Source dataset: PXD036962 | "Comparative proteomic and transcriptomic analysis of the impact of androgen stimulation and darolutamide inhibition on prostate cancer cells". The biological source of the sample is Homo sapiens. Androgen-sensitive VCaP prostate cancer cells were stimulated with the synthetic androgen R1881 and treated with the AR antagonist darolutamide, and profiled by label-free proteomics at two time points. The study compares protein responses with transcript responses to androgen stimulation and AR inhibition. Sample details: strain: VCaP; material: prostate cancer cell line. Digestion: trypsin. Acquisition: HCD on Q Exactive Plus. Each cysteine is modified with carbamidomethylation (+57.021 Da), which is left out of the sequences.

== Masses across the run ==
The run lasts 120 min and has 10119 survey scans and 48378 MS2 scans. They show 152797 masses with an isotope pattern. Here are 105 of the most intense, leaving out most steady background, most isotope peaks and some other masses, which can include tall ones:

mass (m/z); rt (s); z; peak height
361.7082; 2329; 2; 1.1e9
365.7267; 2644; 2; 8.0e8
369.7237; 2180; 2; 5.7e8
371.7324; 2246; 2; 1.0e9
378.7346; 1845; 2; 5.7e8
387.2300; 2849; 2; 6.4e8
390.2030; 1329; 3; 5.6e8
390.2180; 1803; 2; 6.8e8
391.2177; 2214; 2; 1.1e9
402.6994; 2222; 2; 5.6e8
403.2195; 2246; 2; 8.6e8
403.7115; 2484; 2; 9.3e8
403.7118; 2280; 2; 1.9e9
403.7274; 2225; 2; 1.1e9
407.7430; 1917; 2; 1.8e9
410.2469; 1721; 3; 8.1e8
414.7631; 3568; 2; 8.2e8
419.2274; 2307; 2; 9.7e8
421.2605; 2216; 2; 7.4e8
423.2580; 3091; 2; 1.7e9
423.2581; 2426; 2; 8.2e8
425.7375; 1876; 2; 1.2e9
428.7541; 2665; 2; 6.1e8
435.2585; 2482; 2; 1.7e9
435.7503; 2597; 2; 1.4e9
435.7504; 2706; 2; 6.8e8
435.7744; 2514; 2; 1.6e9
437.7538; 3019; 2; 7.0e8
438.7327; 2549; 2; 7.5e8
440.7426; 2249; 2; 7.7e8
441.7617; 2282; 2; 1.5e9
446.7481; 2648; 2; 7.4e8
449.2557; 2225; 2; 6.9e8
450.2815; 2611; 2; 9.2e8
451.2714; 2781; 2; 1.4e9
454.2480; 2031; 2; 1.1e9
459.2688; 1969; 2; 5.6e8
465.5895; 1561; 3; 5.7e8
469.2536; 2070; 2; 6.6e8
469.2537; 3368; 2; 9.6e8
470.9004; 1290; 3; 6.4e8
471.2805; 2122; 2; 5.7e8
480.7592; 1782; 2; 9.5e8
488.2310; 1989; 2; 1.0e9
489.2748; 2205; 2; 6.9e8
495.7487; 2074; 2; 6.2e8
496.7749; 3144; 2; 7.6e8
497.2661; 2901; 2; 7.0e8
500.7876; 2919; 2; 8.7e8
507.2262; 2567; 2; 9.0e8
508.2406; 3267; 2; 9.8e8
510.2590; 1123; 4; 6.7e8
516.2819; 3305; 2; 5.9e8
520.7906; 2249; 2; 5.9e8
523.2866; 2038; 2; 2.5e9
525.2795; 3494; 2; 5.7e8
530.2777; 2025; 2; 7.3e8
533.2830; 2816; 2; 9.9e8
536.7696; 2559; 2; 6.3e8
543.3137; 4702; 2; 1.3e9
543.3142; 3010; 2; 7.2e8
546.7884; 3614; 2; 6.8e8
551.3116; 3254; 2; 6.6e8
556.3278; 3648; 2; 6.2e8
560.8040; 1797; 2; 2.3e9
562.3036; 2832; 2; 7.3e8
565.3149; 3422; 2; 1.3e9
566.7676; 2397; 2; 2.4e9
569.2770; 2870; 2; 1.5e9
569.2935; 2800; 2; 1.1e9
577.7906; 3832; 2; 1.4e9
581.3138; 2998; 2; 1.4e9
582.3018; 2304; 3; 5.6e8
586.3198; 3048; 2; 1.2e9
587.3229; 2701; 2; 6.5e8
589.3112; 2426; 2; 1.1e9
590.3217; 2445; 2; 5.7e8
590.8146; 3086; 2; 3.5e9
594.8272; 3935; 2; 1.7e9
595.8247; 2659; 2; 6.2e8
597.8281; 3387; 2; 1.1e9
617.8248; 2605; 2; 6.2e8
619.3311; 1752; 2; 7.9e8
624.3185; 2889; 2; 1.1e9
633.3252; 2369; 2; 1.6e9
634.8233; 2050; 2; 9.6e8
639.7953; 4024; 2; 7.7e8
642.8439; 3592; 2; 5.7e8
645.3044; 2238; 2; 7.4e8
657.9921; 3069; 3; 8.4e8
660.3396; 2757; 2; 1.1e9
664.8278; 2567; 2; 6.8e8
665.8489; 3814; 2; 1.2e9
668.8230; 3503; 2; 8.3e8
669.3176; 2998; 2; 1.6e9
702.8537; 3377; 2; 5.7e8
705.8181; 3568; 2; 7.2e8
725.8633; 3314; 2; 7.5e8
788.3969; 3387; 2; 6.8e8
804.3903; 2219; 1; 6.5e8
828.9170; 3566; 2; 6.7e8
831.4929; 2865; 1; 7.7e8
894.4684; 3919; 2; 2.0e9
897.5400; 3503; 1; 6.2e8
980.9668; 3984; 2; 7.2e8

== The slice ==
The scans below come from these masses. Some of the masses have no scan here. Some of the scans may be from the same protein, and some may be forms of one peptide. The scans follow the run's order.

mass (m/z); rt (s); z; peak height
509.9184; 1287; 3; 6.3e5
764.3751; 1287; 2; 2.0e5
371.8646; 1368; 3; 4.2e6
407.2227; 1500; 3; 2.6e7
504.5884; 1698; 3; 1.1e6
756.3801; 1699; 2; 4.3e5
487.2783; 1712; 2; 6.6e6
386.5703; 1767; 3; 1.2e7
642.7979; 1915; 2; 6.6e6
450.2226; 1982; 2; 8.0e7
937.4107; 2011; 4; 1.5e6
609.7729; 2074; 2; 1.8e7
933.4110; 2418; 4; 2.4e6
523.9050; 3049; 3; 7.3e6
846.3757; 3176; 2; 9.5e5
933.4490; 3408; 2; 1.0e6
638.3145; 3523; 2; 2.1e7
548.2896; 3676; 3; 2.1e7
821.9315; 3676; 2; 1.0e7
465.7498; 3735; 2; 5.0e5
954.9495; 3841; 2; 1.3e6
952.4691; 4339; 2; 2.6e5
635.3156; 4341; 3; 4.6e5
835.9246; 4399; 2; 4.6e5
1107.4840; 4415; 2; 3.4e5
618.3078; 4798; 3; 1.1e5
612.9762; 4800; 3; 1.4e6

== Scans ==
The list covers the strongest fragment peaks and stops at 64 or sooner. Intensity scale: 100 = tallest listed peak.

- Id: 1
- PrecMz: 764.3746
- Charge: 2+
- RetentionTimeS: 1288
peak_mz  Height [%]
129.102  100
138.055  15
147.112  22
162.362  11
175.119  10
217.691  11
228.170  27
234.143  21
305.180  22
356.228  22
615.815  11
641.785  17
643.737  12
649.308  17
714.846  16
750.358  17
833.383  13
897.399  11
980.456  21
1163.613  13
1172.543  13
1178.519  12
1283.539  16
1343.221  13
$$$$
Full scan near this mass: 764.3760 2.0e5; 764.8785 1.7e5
Shortlist:
1. VKQQFM(ox)TTQDASK (99%)
Source protein: Secretagogin (SCGN, O76038)
Fragment matches: y1-H2O = 129.102; y1 = 147.112; b2 = 228.170; y2 = 234.143; y3 = 305.180; b3 = 356.228; y11-H2O++ = 641.785; y6 = 649.308; y12++ = 714.846; y7 = 750.358; y8 = 897.399; y11-NH3 = 1283.539

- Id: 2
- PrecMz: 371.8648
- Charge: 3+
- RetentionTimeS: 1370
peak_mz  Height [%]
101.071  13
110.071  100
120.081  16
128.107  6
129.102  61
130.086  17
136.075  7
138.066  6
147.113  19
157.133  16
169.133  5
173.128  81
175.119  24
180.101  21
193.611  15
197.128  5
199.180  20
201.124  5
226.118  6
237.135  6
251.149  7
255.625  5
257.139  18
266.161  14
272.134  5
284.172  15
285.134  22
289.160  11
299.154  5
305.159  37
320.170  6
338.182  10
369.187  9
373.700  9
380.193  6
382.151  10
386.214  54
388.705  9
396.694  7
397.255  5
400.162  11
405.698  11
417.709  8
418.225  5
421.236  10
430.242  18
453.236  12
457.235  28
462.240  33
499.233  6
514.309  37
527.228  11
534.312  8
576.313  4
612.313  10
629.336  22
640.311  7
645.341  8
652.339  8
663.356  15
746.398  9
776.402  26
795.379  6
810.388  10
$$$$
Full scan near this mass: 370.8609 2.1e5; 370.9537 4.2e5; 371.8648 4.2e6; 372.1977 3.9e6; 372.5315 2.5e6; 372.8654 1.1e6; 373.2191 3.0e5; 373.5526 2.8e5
Shortlist:
1. TVHFDKPNR (99%)
Source protein: RAB11-binding protein RELCH (RELCH, Q9P260)
Fragment matches: imm(H) = 110.071; imm(F) = 120.081; a2 = 173.128; y1 = 175.119; y3++ = 193.611; b2 = 201.124; int(VH) = 237.135; int(HF-CO) = 257.139; y2-NH3 = 272.134; int(HF) = 285.134; y2 = 289.160; y7+++ = 305.159; b3-H2O = 320.170; b3 = 338.182; y3-NH3 = 369.187; y6-NH3++ = 380.193; y3 = 386.214; y6++ = 388.705; int(HFD) = 400.162; y7++ = 457.235; y4 = 514.309; y5-NH3 = 612.313; y5 = 629.336; y6 = 776.402

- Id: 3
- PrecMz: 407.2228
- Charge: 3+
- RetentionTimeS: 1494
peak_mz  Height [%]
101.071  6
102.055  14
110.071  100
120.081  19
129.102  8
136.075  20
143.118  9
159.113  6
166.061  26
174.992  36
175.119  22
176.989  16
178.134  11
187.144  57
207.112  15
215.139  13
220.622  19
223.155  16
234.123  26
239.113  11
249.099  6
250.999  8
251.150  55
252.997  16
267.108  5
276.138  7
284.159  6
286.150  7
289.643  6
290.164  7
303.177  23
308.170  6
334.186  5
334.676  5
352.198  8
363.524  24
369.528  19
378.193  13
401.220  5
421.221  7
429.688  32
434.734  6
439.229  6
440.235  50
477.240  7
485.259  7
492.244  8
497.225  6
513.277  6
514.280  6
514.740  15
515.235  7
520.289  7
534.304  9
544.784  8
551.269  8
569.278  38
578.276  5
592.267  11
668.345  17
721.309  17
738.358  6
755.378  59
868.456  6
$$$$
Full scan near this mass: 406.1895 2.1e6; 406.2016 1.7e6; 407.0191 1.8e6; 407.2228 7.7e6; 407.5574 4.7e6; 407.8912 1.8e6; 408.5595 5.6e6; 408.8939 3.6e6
Shortlist:
1. LHTLSVEHQR (99%)
Source protein: Transport and Golgi organization protein 1 homolog (MIA3, Q5JRA6)
Fragment matches: imm(Q) = 101.071; imm(E) = 102.055; imm(H) = 110.071; y1 = 175.119; int(TL-CO) = 187.144; int(TL) = 215.139; y3++ = 220.622; a2 = 223.155; int(HT) = 239.113; int(EH-H2O) = 249.099; b2 = 251.150; int(EH) = 267.108; y4-H2O++ = 276.138; y2-NH3 = 286.150; y2 = 303.177; b3-H2O = 334.186; y5++ = 334.676; b3 = 352.198; y9+++ = 369.528; y6++ = 378.193; p-H2O+++ = 401.220; y7++ = 434.734; int(HTLS) = 439.229; y3 = 440.235; y8++ = 485.259; b5-H2O = 534.304; y9-H2O++ = 544.784; y4-H2O = 551.269; y4 = 569.278; y5 = 668.345; y6-NH3 = 738.358; y6 = 755.378; y7 = 868.456

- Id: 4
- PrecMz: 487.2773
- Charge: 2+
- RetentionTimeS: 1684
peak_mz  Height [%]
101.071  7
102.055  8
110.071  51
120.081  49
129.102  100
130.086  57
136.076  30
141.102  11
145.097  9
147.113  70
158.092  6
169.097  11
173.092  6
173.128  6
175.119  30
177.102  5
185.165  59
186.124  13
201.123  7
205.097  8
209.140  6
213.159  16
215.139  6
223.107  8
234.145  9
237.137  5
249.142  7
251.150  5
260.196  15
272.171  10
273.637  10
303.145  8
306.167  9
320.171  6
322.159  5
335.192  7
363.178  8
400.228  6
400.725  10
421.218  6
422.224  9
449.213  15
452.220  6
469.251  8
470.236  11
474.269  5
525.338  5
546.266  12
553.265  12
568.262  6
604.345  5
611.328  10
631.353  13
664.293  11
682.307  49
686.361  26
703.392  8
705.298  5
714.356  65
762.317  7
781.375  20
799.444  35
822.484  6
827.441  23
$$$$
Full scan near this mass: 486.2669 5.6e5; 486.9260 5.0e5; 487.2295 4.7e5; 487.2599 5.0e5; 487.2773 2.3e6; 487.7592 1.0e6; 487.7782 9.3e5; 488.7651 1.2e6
Shortlist:
1. YREPPALK (99%)
Source protein: La-related protein 4B (LARP4B, Q92615)
Fragment matches: imm(E) = 102.055; y1-H2O = 129.102; y1-NH3 = 130.086; imm(Y) = 136.076; y1 = 147.113; y2 = 260.196; b4++ = 273.637; b2-NH3 = 303.145; b2 = 320.171; b5++ = 322.159; a3 = 421.218; b3 = 449.213; y5 = 525.338; b4 = 546.266; a6 = 686.361; b6 = 714.356; a7 = 799.444; b7 = 827.441

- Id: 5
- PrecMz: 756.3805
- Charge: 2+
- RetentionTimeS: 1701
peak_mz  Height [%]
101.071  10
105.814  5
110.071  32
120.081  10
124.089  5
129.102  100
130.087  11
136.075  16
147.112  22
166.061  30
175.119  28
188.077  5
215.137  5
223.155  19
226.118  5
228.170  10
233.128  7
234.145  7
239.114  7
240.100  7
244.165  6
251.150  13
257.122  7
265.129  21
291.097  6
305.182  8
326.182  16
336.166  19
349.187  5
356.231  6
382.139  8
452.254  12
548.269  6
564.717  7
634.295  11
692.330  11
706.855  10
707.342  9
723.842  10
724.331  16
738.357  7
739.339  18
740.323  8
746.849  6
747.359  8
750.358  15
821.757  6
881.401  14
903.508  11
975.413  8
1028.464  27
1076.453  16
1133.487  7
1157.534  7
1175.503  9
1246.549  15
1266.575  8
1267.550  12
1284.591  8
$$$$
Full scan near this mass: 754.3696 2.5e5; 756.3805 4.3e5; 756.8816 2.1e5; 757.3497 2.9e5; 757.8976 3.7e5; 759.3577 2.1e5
Compared with scan 1, the neutral mass is about 15.99 Da lighter. The peaks in common include that scan's b2, b3, y1, y2, y3 and y7. Shifted by that mass, divided by the ion's charge: scan 1's y8 to 881.401, y12++ to 706.855.
Shortlist:
1. VKQQFMTTQDASK (99%)
Source protein: Secretagogin (SCGN, O76038)
Fragment matches: imm(Q) = 101.071; imm(F) = 120.081; y1-H2O = 129.102; y1-NH3 = 130.087; y1 = 147.112; b2 = 228.170; y2 = 234.145; y3 = 305.182; b3 = 356.231; y5 = 548.269; y11-NH3++ = 634.295; y12++ = 706.855; y7 = 750.358; y8 = 881.401; y9 = 1028.464; y11-H2O = 1266.575; y11-NH3 = 1267.550; y11 = 1284.591

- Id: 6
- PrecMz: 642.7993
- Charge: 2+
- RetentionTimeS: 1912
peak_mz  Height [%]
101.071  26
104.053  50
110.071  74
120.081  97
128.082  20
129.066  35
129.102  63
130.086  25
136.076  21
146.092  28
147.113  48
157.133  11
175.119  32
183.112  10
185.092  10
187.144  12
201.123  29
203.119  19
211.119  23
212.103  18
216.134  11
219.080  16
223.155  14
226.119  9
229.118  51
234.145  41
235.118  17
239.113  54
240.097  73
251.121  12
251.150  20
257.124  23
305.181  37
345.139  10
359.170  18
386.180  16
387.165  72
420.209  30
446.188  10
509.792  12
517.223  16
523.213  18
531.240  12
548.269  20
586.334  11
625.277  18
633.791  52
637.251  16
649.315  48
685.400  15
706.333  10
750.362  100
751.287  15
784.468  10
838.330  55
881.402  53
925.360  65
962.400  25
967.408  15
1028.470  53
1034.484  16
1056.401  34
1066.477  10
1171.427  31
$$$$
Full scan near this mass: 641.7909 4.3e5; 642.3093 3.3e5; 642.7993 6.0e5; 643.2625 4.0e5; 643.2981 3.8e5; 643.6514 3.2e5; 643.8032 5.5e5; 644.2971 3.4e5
Relative to scan 5, this peptide measures about 227.16 Da lighter. The peaks in common include that scan's y1, y2, y3, y5, y7, y8 and y9.
Shortlist:
1. QQFMTTQDASK (99%)
Source protein: Secretagogin (SCGN, O76038)
Fragment matches: a1 = 101.071; imm(M) = 104.053; imm(F) = 120.081; y1-H2O = 129.102; y1-NH3 = 130.086; y1 = 147.113; y2-H2O = 216.134; y2 = 234.145; b2-H2O = 239.113; b2-NH3 = 240.097; b2 = 257.124; y3 = 305.181; int(TQD) = 345.139; b3-H2O = 386.180; b3-NH3 = 387.165; y4 = 420.209; int(TTQD) = 446.188; b4-H2O = 517.223; y5-NH3 = 531.240; y5 = 548.269; p-H2O++ = 633.791; y6 = 649.315; y7 = 750.362; y8 = 881.402; b8-H2O = 962.400; y9 = 1028.470

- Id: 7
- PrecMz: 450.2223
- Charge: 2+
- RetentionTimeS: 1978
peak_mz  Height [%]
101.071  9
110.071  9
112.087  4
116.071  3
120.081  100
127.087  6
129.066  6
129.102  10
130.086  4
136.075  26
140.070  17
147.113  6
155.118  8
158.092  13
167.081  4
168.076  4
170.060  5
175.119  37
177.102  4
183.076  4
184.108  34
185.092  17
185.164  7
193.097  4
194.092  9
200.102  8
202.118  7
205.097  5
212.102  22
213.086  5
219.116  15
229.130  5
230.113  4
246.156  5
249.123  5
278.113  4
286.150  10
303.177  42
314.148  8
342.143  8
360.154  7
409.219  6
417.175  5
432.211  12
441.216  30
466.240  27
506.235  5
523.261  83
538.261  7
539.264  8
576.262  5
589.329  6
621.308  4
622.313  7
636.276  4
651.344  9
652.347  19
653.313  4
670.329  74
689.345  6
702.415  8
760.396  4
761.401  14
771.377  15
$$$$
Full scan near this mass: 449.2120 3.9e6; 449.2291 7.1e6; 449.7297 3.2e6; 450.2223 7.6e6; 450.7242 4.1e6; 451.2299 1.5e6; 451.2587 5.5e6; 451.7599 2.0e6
Shortlist:
1. QTFGYGAR (99%)
Source protein: Activator of 90 kDa heat shock protein ATPase homolog 1 (AHSA1, O95433)
Fragment matches: a1 = 101.071; imm(R-NH3) = 112.087; imm(F) = 120.081; int(GA) = 129.066; imm(Y) = 136.075; y1-NH3 = 158.092; y1 = 175.119; int(FG-CO) = 177.102; a2 = 202.118; int(FG) = 205.097; b2-H2O = 212.102; b2-NH3 = 213.086; y2-NH3 = 229.130; b2 = 230.113; y2 = 246.156; int(TF) = 249.123; int(GYG) = 278.113; y3-NH3 = 286.150; y3 = 303.177; b3-NH3 = 360.154; b4-NH3 = 417.175; p-H2O++ = 441.216; y4 = 466.240; y5-NH3 = 506.235; y5 = 523.261; b6-H2O = 636.276; y6 = 670.329; y7 = 771.377

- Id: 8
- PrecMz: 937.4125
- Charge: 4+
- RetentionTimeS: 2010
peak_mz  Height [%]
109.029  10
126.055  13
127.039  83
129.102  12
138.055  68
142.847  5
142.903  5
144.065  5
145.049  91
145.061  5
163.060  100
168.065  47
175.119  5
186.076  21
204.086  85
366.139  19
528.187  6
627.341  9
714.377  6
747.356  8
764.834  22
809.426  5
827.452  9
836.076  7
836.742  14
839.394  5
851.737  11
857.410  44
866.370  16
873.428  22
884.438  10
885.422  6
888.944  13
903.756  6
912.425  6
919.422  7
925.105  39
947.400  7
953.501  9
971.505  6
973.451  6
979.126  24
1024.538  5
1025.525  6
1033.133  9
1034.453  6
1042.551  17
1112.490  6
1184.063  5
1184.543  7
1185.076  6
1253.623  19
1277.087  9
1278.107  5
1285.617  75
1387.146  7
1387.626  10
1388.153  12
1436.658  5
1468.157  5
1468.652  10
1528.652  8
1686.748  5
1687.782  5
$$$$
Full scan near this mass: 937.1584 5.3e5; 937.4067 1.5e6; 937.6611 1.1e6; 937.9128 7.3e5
Shortlist:
1. KIQQESLGSAPLM(ox)GDDHPN(HexNAc2Hex6)ASR with an M+1 precursor (90%)
Source protein: Transport and Golgi organization protein 1 homolog (MIA3, Q5JRA6)
Fragment matches: oxonium HexNAc fragment = 138.055; oxonium HexNAc fragment = 144.065; int(GS) = 145.061; oxonium HexNAc-2H2O = 168.065; y1 = 175.119; oxonium HexNAc-H2O = 186.076; oxonium HexNAc = 204.086; oxonium HexHexNAc = 366.139; oxonium Hex2HexNAc = 528.187; b5 = 627.341; b6 = 714.377; b7 = 827.452; Y1+++ = 857.410; b17++ = 912.425; Y2+++ = 925.105; b9-H2O = 953.501; b9 = 971.505; Y3+++ = 979.126; b10-H2O = 1024.538; b10-NH3 = 1025.525; Y4+++ = 1033.133; b10 = 1042.551; Y0++ = 1184.063; Y1++ = 1285.617; Y2++ = 1387.146; Y3++ = 1468.157; Y3++ iso1 = 1468.652

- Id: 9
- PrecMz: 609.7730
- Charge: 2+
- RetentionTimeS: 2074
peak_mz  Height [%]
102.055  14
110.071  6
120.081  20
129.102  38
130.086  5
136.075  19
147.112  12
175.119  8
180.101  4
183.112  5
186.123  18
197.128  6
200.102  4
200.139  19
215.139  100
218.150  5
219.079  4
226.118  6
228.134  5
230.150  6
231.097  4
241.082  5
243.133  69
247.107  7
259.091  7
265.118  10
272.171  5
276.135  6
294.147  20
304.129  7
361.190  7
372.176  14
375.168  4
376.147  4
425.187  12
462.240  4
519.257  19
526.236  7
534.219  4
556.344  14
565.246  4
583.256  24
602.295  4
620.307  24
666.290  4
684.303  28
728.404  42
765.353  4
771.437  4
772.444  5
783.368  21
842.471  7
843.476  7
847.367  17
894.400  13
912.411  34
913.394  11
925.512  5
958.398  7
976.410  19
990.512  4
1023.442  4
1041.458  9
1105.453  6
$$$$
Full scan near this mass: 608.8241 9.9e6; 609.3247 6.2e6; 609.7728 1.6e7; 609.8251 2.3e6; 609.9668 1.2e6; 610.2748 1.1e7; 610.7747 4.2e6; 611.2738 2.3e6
Shortlist:
1. LEEYTGTMM(ox)K (98%)
Source protein: Secretagogin (SCGN, O76038)
Fragment matches: imm(E) = 102.055; y1-H2O = 129.102; y1-NH3 = 130.086; imm(Y) = 136.075; y1 = 147.112; a2 = 215.139; y2-CH4SO = 230.150; int(EE-CO) = 231.097; int(EE-H2O) = 241.082; b2 = 243.133; int(YT-H2O) = 247.107; int(EE) = 259.091; int(YT) = 265.118; y2-H2O = 276.135; y2 = 294.147; y3-CH4SO = 361.190; b3 = 372.176; y3 = 425.187; y4-CH4SO = 462.240; y5-CH4SO = 519.257; y4 = 526.236; y5-H2O = 565.246; y5 = 583.256; y6-CH4SO = 620.307; y6-H2O = 666.290; y6 = 684.303; y7-CH4SO = 783.368; y7 = 847.367; y8-CH4SO = 912.411; y8-H2O = 958.398; y8 = 976.410; y9-CH4SO = 1041.458; y9 = 1105.453

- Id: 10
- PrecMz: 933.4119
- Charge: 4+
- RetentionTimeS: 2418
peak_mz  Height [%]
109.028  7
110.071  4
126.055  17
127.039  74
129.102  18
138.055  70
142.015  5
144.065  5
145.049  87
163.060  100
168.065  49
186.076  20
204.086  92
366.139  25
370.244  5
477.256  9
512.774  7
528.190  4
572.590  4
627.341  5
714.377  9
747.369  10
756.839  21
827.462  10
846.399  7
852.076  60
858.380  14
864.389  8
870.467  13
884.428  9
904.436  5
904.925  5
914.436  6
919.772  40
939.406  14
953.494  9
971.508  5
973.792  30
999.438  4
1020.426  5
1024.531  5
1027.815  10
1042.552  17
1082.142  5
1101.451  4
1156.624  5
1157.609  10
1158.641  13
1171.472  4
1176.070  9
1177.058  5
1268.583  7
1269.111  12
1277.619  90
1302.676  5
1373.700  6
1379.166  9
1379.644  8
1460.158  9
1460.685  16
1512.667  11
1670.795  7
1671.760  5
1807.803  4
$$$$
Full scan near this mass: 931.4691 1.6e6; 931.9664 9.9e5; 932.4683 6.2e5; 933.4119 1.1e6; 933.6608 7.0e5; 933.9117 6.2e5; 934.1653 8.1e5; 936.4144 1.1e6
Shortlist:
1. KIQQESLGSAPLMGDDHPN(HexNAc2Hex6)ASR with an M+1 precursor (90%)
Source protein: Transport and Golgi organization protein 1 homolog (MIA3, Q5JRA6)
Fragment matches: imm(H) = 110.071; oxonium HexNAc fragment = 138.055; oxonium HexNAc fragment = 144.065; oxonium HexNAc-2H2O = 168.065; oxonium HexNAc-H2O = 186.076; oxonium HexNAc = 204.086; oxonium HexHexNAc = 366.139; b3 = 370.244; b9-H2O++ = 477.256; b10-H2O++ = 512.774; oxonium Hex2HexNAc = 528.190; b5 = 627.341; b6 = 714.377; b7 = 827.462; Y1+++ = 852.076; b17++ = 904.436; Y2+++ = 919.772; b9-H2O = 953.494; b9 = 971.508; Y3+++ = 973.792; b10-H2O = 1024.531; Y4+++ = 1027.815; b10 = 1042.552; Y0++ = 1176.070; Y1++ = 1277.619; b16 = 1670.795

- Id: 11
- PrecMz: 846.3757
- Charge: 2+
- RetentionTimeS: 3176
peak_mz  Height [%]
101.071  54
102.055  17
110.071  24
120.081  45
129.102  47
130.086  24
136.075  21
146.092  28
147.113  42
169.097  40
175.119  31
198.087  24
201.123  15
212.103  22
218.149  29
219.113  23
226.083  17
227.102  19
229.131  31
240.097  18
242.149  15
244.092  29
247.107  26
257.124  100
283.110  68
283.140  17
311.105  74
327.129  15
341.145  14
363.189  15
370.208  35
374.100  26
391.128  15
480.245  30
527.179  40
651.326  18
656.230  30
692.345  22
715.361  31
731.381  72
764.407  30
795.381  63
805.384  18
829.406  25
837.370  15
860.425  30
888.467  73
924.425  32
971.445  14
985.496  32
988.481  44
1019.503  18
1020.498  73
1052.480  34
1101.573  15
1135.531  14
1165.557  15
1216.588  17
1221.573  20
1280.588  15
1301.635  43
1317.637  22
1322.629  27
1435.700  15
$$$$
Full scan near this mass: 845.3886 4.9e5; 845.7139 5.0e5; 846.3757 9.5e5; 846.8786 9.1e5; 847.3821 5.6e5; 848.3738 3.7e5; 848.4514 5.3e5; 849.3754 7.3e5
Shortlist:
1. M(ox)YTDIQEPM(ox)FSAAR (99%)
Source protein: Ubiquilin-4 (UBQLN4, Q9NRR5)
Fragment matches: imm(Q) = 101.071; imm(E) = 102.055; imm(F) = 120.081; imm(Y) = 136.075; y1 = 175.119; y2-NH3 = 229.131; b2-CH4SO = 247.107; a2 = 283.110; b2 = 311.105; b4 = 527.179; y7-CH4SO = 731.381; y7 = 795.381; p-H2O++ = 837.370; y8-CH4SO = 860.425; y8 = 924.425; y9-CH4SO = 988.481; y9 = 1052.480; y10-CH4SO = 1101.573; y10 = 1165.557; y11-CH4SO = 1216.588; y11 = 1280.588; y12-CH4SO = 1317.637
Probably co-isolated: QDM(ox)PNAMPVSELTDK (2+), giving y1 = 147.113; b2 = 244.092; y3 = 363.189; b3 = 391.128; y6 = 692.345; y8 = 888.467; y9 = 1019.503; y12 = 1301.635

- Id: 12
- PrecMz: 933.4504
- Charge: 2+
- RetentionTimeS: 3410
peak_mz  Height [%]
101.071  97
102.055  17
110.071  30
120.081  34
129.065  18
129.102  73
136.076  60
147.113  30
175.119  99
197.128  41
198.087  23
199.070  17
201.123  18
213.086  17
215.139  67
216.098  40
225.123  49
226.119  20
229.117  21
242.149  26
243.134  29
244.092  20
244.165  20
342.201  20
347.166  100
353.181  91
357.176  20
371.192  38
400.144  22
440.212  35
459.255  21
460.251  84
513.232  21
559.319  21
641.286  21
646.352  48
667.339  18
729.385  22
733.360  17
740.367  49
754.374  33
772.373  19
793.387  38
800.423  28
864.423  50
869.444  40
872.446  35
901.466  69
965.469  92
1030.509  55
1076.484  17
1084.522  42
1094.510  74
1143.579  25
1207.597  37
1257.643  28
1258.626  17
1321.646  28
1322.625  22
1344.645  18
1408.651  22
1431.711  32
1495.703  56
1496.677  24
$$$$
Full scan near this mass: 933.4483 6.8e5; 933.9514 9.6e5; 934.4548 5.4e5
Shortlist:
1. EIQSSNLETAM(ox)SVIGDR (99%)
Source protein: Huntingtin-interacting protein K (HYPK, Q9NX55)
Fragment matches: imm(Q) = 101.071; a1 = 102.055; y1 = 175.119; int(QS-H2O) = 198.087; a2 = 215.139; int(QS) = 216.098; b2-H2O = 225.123; int(IQ) = 242.149; b2 = 243.134; y3 = 347.166; b3-H2O = 353.181; int(NLE) = 357.176; b3 = 371.192; b4-H2O = 440.212; y4 = 460.251; y5 = 559.319; b6-H2O = 641.286; y6 = 646.352; y7-CH4SO = 729.385; b7-H2O = 754.374; y7 = 793.387; y8-CH4SO = 800.423; y8 = 864.423; y9 = 965.469; y10-CH4SO = 1030.509; y10 = 1094.510; y11 = 1207.597; y12-CH4SO = 1257.643; y12 = 1321.646; y14-CH4SO = 1431.711; y14 = 1495.703

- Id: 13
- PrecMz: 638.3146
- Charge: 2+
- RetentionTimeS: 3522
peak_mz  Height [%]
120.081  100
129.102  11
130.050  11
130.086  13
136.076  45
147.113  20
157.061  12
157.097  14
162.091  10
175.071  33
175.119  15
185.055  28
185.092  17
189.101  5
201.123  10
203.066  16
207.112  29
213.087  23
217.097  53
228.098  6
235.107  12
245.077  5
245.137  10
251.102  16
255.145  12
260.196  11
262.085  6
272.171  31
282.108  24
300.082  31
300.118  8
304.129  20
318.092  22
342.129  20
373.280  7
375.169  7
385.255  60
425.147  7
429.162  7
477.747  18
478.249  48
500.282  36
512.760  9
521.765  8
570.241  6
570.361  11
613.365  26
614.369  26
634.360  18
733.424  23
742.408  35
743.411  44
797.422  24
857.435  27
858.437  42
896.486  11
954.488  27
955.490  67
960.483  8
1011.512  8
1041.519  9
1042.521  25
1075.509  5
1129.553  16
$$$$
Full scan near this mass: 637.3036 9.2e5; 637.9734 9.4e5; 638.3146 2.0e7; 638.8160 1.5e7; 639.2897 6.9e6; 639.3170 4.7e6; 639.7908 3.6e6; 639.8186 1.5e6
Shortlist:
1. FSSPDEIDLPR (99%)
Source protein: Transport and Golgi organization protein 1 homolog (MIA3, Q5JRA6)
Fragment matches: imm(F) = 120.081; y1 = 175.119; a2 = 207.112; b2-H2O = 217.097; b2 = 235.107; y2-NH3 = 255.145; y2 = 272.171; int(SPD-H2O) = 282.108; int(SPD) = 300.118; b3-H2O = 304.129; int(PDE) = 342.129; y3 = 385.255; int(SPDE) = 429.162; y8++ = 477.747; y4 = 500.282; int(PDEID) = 570.241; y5 = 613.365; y6 = 742.408; y7 = 857.435; y8 = 954.488; y9 = 1041.519

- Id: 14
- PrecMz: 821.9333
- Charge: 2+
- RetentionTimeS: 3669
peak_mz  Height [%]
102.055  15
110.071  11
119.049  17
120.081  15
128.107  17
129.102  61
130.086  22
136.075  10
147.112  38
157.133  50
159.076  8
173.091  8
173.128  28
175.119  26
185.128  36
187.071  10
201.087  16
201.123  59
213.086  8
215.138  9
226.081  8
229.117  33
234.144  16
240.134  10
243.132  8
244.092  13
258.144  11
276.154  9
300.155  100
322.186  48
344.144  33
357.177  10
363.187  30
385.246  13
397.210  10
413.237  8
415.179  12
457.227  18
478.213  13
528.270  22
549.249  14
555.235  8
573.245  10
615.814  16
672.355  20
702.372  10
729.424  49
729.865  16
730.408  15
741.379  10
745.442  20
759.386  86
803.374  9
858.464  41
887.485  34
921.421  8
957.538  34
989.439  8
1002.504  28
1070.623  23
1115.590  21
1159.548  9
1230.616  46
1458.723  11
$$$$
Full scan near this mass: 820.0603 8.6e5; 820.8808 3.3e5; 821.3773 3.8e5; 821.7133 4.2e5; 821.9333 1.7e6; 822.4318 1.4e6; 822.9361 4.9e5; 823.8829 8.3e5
Shortlist:
1. ALDIDLDKPLADSEK (99%)
Source protein: AP-3 complex subunit delta-1 (AP3D1, O14617)
Fragment matches: imm(E) = 102.055; y1-H2O = 129.102; y1-NH3 = 130.086; y1 = 147.112; a2 = 157.133; int(AD-CO) = 159.076; b2 = 185.128; int(AD) = 187.071; int(LD-CO) = 201.123; int(LD) = 229.117; y2-H2O = 258.144; y2 = 276.154; b3 = 300.155; int(DID) = 344.144; y3 = 363.187; a4 = 385.246; int(PLAD) = 397.210; b4 = 413.237; int(LDID) = 457.227; y4 = 478.213; b5 = 528.270; y5 = 549.249; y11++ = 615.814; y12++ = 672.355; y13++ = 729.865; y7-H2O = 741.379; y7 = 759.386; y8 = 887.485; y9 = 1002.504; y10 = 1115.590; y11 = 1230.616; y13 = 1458.723

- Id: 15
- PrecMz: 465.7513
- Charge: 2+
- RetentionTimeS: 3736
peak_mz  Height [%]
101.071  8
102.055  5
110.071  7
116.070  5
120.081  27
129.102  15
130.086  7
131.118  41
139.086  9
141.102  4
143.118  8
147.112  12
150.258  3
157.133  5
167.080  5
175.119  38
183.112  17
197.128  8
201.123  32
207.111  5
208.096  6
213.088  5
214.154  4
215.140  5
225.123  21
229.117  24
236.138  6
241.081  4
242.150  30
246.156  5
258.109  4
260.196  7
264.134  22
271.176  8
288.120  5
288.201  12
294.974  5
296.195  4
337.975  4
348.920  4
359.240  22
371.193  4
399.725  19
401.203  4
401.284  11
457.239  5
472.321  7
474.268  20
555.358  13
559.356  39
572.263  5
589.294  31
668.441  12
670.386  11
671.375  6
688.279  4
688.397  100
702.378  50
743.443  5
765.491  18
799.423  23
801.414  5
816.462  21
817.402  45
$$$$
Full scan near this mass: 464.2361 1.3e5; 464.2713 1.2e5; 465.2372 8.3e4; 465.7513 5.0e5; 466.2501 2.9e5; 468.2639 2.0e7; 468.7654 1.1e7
Shortlist:
1. LDLN(deam)DLAR (90%)
Source protein: Secretagogin (SCGN, O76038)
Fragment matches: y1 = 175.119; a2 = 201.123; b2 = 229.117; y2 = 246.156; y3 = 359.240; p-NH3++ = 457.239; y4 = 474.268; b5 = 572.263; y5 = 589.294; y6 = 702.378; y7 = 817.402

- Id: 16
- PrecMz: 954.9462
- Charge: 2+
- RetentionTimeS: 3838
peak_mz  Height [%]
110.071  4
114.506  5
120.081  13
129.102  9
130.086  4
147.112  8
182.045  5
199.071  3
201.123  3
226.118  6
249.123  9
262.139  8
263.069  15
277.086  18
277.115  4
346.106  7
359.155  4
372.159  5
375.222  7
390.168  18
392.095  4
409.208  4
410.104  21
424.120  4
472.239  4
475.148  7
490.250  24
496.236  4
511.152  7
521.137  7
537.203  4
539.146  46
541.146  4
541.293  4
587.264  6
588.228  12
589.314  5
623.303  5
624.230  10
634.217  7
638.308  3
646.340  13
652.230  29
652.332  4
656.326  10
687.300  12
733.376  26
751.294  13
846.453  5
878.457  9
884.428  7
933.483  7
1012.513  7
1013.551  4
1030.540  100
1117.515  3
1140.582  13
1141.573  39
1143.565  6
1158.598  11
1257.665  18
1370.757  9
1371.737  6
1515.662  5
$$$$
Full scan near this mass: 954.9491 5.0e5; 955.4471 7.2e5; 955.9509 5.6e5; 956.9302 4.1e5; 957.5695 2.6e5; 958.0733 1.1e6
Shortlist:
1. DM(ox)M(ox)ELVQPSISGVDLDK (99%)
Source protein: Secretagogin (SCGN, O76038)
Fragment matches: y1-H2O = 129.102; y1-NH3 = 130.086; y1 = 147.112; b2-CH4SO = 199.071; int(SI) = 201.123; int(QP) = 226.118; y2 = 262.139; b2 = 263.069; int(M(ox)E) = 277.086; b3-CH4SO = 346.106; int(SGVD) = 359.155; int(M(ox)EL-H2O) = 372.159; y3 = 375.222; int(M(ox)EL) = 390.168; b3-H2O = 392.095; b3 = 410.104; int(M(ox)M(ox)E) = 424.120; y4-H2O = 472.239; b4-CH4SO = 475.148; y4 = 490.250; a4 = 511.152; b4-H2O = 521.137; int(M(ox)M(ox)EL) = 537.203; b4 = 539.146; int(PSISGV) = 541.293; b5-CH4SO = 588.228; y5 = 589.314; b5-H2O = 634.217; y6 = 646.340; b5 = 652.230; b6-CH4SO = 687.300; y7 = 733.376; b6 = 751.294; y8 = 846.453; y9 = 933.483; y10 = 1030.540; y11-H2O = 1140.582; y11-NH3 = 1141.573; y11 = 1158.598; y12 = 1257.665; y13 = 1370.757

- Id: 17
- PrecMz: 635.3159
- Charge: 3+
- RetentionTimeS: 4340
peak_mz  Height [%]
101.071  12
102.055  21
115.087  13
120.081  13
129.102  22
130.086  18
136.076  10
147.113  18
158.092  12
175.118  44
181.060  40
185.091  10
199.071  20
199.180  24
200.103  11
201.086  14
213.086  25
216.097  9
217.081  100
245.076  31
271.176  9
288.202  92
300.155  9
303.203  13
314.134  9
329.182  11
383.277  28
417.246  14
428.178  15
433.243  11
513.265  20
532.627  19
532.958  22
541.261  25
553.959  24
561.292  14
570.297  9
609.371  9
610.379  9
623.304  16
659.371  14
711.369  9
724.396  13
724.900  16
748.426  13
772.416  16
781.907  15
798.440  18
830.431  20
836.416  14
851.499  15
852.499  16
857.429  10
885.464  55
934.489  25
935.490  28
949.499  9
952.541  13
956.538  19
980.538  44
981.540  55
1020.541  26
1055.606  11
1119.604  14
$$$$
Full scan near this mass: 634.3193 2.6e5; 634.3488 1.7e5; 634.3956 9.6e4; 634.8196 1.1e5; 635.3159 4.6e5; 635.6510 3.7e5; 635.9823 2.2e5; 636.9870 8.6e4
Shortlist:
1. DEPDTNLVALM(ox)KEEGVK (99%)
Source protein: Activator of 90 kDa heat shock protein ATPase homolog 1 (AHSA1, O95433)
Fragment matches: imm(E) = 102.055; y1-H2O = 129.102; y1-NH3 = 130.086; y1 = 147.113; a2 = 217.081; b2 = 245.076; y3 = 303.203; a3 = 314.134; int(TNL) = 329.182; int(PDTN) = 428.178; int(PDTNL) = 541.261; y15+++ = 553.959; y5 = 561.292; y13++ = 724.396; y13++ iso1 = 724.900; y7-CH4SO = 772.416; y14++ = 781.907; y15-CH4SO++ = 798.440; y15++ = 830.431; y7 = 836.416; y8 = 949.499; y9-CH4SO = 956.538; y9 = 1020.541; y10-CH4SO = 1055.606; y10 = 1119.604

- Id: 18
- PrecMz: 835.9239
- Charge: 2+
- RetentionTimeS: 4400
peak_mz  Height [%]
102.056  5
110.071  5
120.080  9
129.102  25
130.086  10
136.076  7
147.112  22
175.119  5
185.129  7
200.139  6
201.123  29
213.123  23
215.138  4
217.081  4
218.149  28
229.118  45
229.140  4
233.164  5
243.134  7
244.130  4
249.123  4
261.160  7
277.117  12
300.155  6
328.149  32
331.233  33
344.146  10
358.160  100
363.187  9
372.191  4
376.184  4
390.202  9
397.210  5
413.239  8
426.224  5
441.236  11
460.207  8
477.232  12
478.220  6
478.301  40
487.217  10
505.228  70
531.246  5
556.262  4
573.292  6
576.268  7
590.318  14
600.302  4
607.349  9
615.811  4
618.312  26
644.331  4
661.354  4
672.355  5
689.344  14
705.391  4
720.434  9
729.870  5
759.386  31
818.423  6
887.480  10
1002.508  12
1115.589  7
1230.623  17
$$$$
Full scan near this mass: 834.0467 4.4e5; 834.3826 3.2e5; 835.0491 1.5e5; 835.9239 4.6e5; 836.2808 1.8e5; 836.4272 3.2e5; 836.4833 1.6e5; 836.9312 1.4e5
Against scan 14, this peptide measures about 27.98 Da heavier. Shared peaks include that scan's y7, y8, y9, y10, y11, y11++, y12++ and y13++. Moved by the same mass: that scan's b5 to 556.262.
Shortlist:
1. (fo)-ALDIDLDKPLADSEK (75%)
Source protein: AP-3 complex subunit delta-1 (AP3D1, O14617), if the peptide is right
Fragment matches: imm(E) = 102.056; y1-H2O = 129.102; y1-NH3 = 130.086; y1 = 147.112; a2 = 185.129; b2 = 213.123; a3 = 300.155; b3 = 328.149; int(DID) = 344.146; y3 = 363.187; int(PLAD) = 397.210; a4 = 413.239; b4 = 441.236; y4-H2O = 460.207; b5 = 556.262; y11++ = 615.811; y12++ = 672.355; b13-H2O++ = 689.344; y13++ = 729.870; y7 = 759.386; y8 = 887.480; y9 = 1002.508; y10 = 1115.589; y11 = 1230.623

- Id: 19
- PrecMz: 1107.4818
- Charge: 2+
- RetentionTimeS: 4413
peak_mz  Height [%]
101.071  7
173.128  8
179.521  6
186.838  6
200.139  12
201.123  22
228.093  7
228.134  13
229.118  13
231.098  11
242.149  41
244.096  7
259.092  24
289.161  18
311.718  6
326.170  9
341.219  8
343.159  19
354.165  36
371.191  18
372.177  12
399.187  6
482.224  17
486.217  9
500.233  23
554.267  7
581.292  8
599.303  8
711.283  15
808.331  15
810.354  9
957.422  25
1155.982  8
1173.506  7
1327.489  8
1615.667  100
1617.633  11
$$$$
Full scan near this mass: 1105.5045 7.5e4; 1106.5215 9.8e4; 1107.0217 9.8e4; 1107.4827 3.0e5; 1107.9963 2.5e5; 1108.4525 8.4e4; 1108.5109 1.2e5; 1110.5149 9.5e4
Shortlist:
1. EELQVPTDETDFVCFDGGR (99%)
Source protein: Transport and Golgi organization protein 1 homolog (MIA3, Q5JRA6)
Fragment matches: imm(Q) = 101.071; int(QV-CO) = 200.139; int(QV) = 228.134; a2 = 231.098; int(LQ) = 242.149; b2 = 259.092; y3 = 289.161; int(LQV) = 341.219; b3-H2O = 354.165; int(ELQ) = 371.191; b3 = 372.177; b4-H2O = 482.224; b4 = 500.233; b5-H2O = 581.292; b5 = 599.303; y6 = 711.283; y14++ = 808.331; y7 = 810.354; y8 = 957.422; y10 = 1173.506; y14 = 1615.667

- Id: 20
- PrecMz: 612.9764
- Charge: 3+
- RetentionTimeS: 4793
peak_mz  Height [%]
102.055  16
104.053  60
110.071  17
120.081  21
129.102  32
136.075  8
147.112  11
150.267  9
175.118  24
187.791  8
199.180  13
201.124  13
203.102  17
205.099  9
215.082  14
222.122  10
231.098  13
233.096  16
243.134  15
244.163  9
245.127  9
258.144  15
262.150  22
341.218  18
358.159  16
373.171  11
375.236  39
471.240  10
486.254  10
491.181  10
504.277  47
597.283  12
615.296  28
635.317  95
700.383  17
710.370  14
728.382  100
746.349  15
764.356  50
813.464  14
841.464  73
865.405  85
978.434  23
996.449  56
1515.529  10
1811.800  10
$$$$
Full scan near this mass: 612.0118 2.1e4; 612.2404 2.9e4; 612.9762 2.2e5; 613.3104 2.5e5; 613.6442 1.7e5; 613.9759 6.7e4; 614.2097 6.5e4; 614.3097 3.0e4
Shortlist:
1. KEDLELIMTEMEISR (99%)
Source protein: Huntingtin-interacting protein K (HYPK, Q9NX55)
Fragment matches: imm(E) = 102.055; imm(M) = 104.053; y1 = 175.118; int(IS) = 201.124; int(TE-CO) = 203.102; int(MT-CO) = 205.099; int(MT-H2O) = 215.082; int(TE) = 231.098; int(MT) = 233.096; int(LE) = 243.134; y2-NH3 = 245.127; b2 = 258.144; y2 = 262.150; int(EDL) = 358.159; b3 = 373.171; y3 = 375.236; int(DLEL) = 471.240; b4 = 486.254; int(TEME) = 491.181; y4 = 504.277; b5-H2O = 597.283; b5 = 615.296; y5 = 635.317; a6 = 700.383; b6-H2O = 710.370; b6 = 728.382; y6-H2O = 746.349; y6 = 764.356; a7 = 813.464; b7 = 841.464; y7 = 865.405; y8-H2O = 978.434; y8 = 996.449

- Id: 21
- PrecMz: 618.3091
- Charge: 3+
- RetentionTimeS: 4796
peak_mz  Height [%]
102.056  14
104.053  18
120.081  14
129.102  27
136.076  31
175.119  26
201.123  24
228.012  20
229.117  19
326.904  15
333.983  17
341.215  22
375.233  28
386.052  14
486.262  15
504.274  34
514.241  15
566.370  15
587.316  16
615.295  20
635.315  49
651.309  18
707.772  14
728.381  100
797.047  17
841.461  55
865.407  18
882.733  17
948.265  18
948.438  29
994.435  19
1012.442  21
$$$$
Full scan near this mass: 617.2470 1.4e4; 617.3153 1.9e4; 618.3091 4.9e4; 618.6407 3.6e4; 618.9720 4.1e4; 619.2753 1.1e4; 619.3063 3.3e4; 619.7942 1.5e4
Relative to scan 20, this peptide measures about 16.00 Da heavier. Recurring here: scan 20's b5, b6, b7, y1, y3, y4, y5 and y7. Moved by the same mass: scan 20's y8 to 1012.442.
Shortlist:
1. KEDLELIM(ox)TEMEISR (98%)
Source protein: Huntingtin-interacting protein K (HYPK, Q9NX55)
Fragment matches: imm(E) = 102.056; imm(M) = 104.053; y1 = 175.119; int(IS) = 201.123; int(DL) = 229.117; y3 = 375.233; b4 = 486.262; y4 = 504.274; b5 = 615.295; y5 = 635.315; b6 = 728.381; b7 = 841.461; y7 = 865.407; y8-CH4SO = 948.438; y8-H2O = 994.435; y8 = 1012.442

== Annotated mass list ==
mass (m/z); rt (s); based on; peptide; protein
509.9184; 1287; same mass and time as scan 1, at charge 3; VKQQFM(ox)TTQDASK; SCGN
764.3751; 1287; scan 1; VKQQFM(ox)TTQDASK; SCGN
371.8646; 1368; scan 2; TVHFDKPNR; RELCH
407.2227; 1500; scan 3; LHTLSVEHQR; MIA3
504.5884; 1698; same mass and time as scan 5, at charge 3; VKQQFMTTQDASK; SCGN
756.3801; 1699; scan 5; VKQQFMTTQDASK; SCGN
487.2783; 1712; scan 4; YREPPALK; LARP4B
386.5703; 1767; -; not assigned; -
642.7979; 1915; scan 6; QQFMTTQDASK; SCGN
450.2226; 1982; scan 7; QTFGYGAR; AHSA1
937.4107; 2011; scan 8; KIQQESLGSAPLM(ox)GDDHPN(HexNAc2Hex6)ASR with an M+1 precursor; MIA3
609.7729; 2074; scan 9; LEEYTGTMM(ox)K; SCGN
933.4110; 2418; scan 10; KIQQESLGSAPLMGDDHPN(HexNAc2Hex6)ASR with an M+1 precursor; MIA3
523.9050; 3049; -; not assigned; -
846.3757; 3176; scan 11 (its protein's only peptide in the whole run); M(ox)YTDIQEPM(ox)FSAAR; UBQLN4 (rests on one peptide)
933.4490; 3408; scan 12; EIQSSNLETAM(ox)SVIGDR; HYPK
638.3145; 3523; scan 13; FSSPDEIDLPR; MIA3
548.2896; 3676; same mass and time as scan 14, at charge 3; ALDIDLDKPLADSEK; AP3D1
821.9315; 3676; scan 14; ALDIDLDKPLADSEK; AP3D1
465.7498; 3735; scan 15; LDLN(deam)DLAR; SCGN
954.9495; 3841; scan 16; DM(ox)M(ox)ELVQPSISGVDLDK; SCGN
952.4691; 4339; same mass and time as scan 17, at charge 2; DEPDTNLVALM(ox)KEEGVK; AHSA1
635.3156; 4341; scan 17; DEPDTNLVALM(ox)KEEGVK; AHSA1
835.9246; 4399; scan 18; (fo)-ALDIDLDKPLADSEK (uncertain); AP3D1, if the peptide is right
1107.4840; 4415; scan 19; EELQVPTDETDFVCFDGGR; MIA3
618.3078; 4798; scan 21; KEDLELIM(ox)TEMEISR; HYPK
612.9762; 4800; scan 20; KEDLELIMTEMEISR; HYPK

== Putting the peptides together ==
- Scans 1, 5, 6, 9, 15 and 16: 5 peptides of Secretagogin (SCGN, O76038). These scans cover residues 62-74, 150-159, 169-176 and 228-244 of its 276 residues.
- Scans 3, 8, 10, 13 and 19: 4 peptides of Transport and Golgi organization protein 1 homolog (MIA3, Q5JRA6). These scans cover residues 111-129, 571-592, 606-615 and 632-642 of its 1907 residues.
- Scans 7 and 17: 2 peptides of Activator of 90 kDa heat shock protein ATPase homolog 1 (AHSA1, O95433). These scans cover residues 126-142 and 329-336 of its 338 residues.
- Scans 12, 20 and 21: 2 peptides of Huntingtin-interacting protein K (HYPK, Q9NX55). These scans cover residues 46-62 and 84-98 of its 121 residues.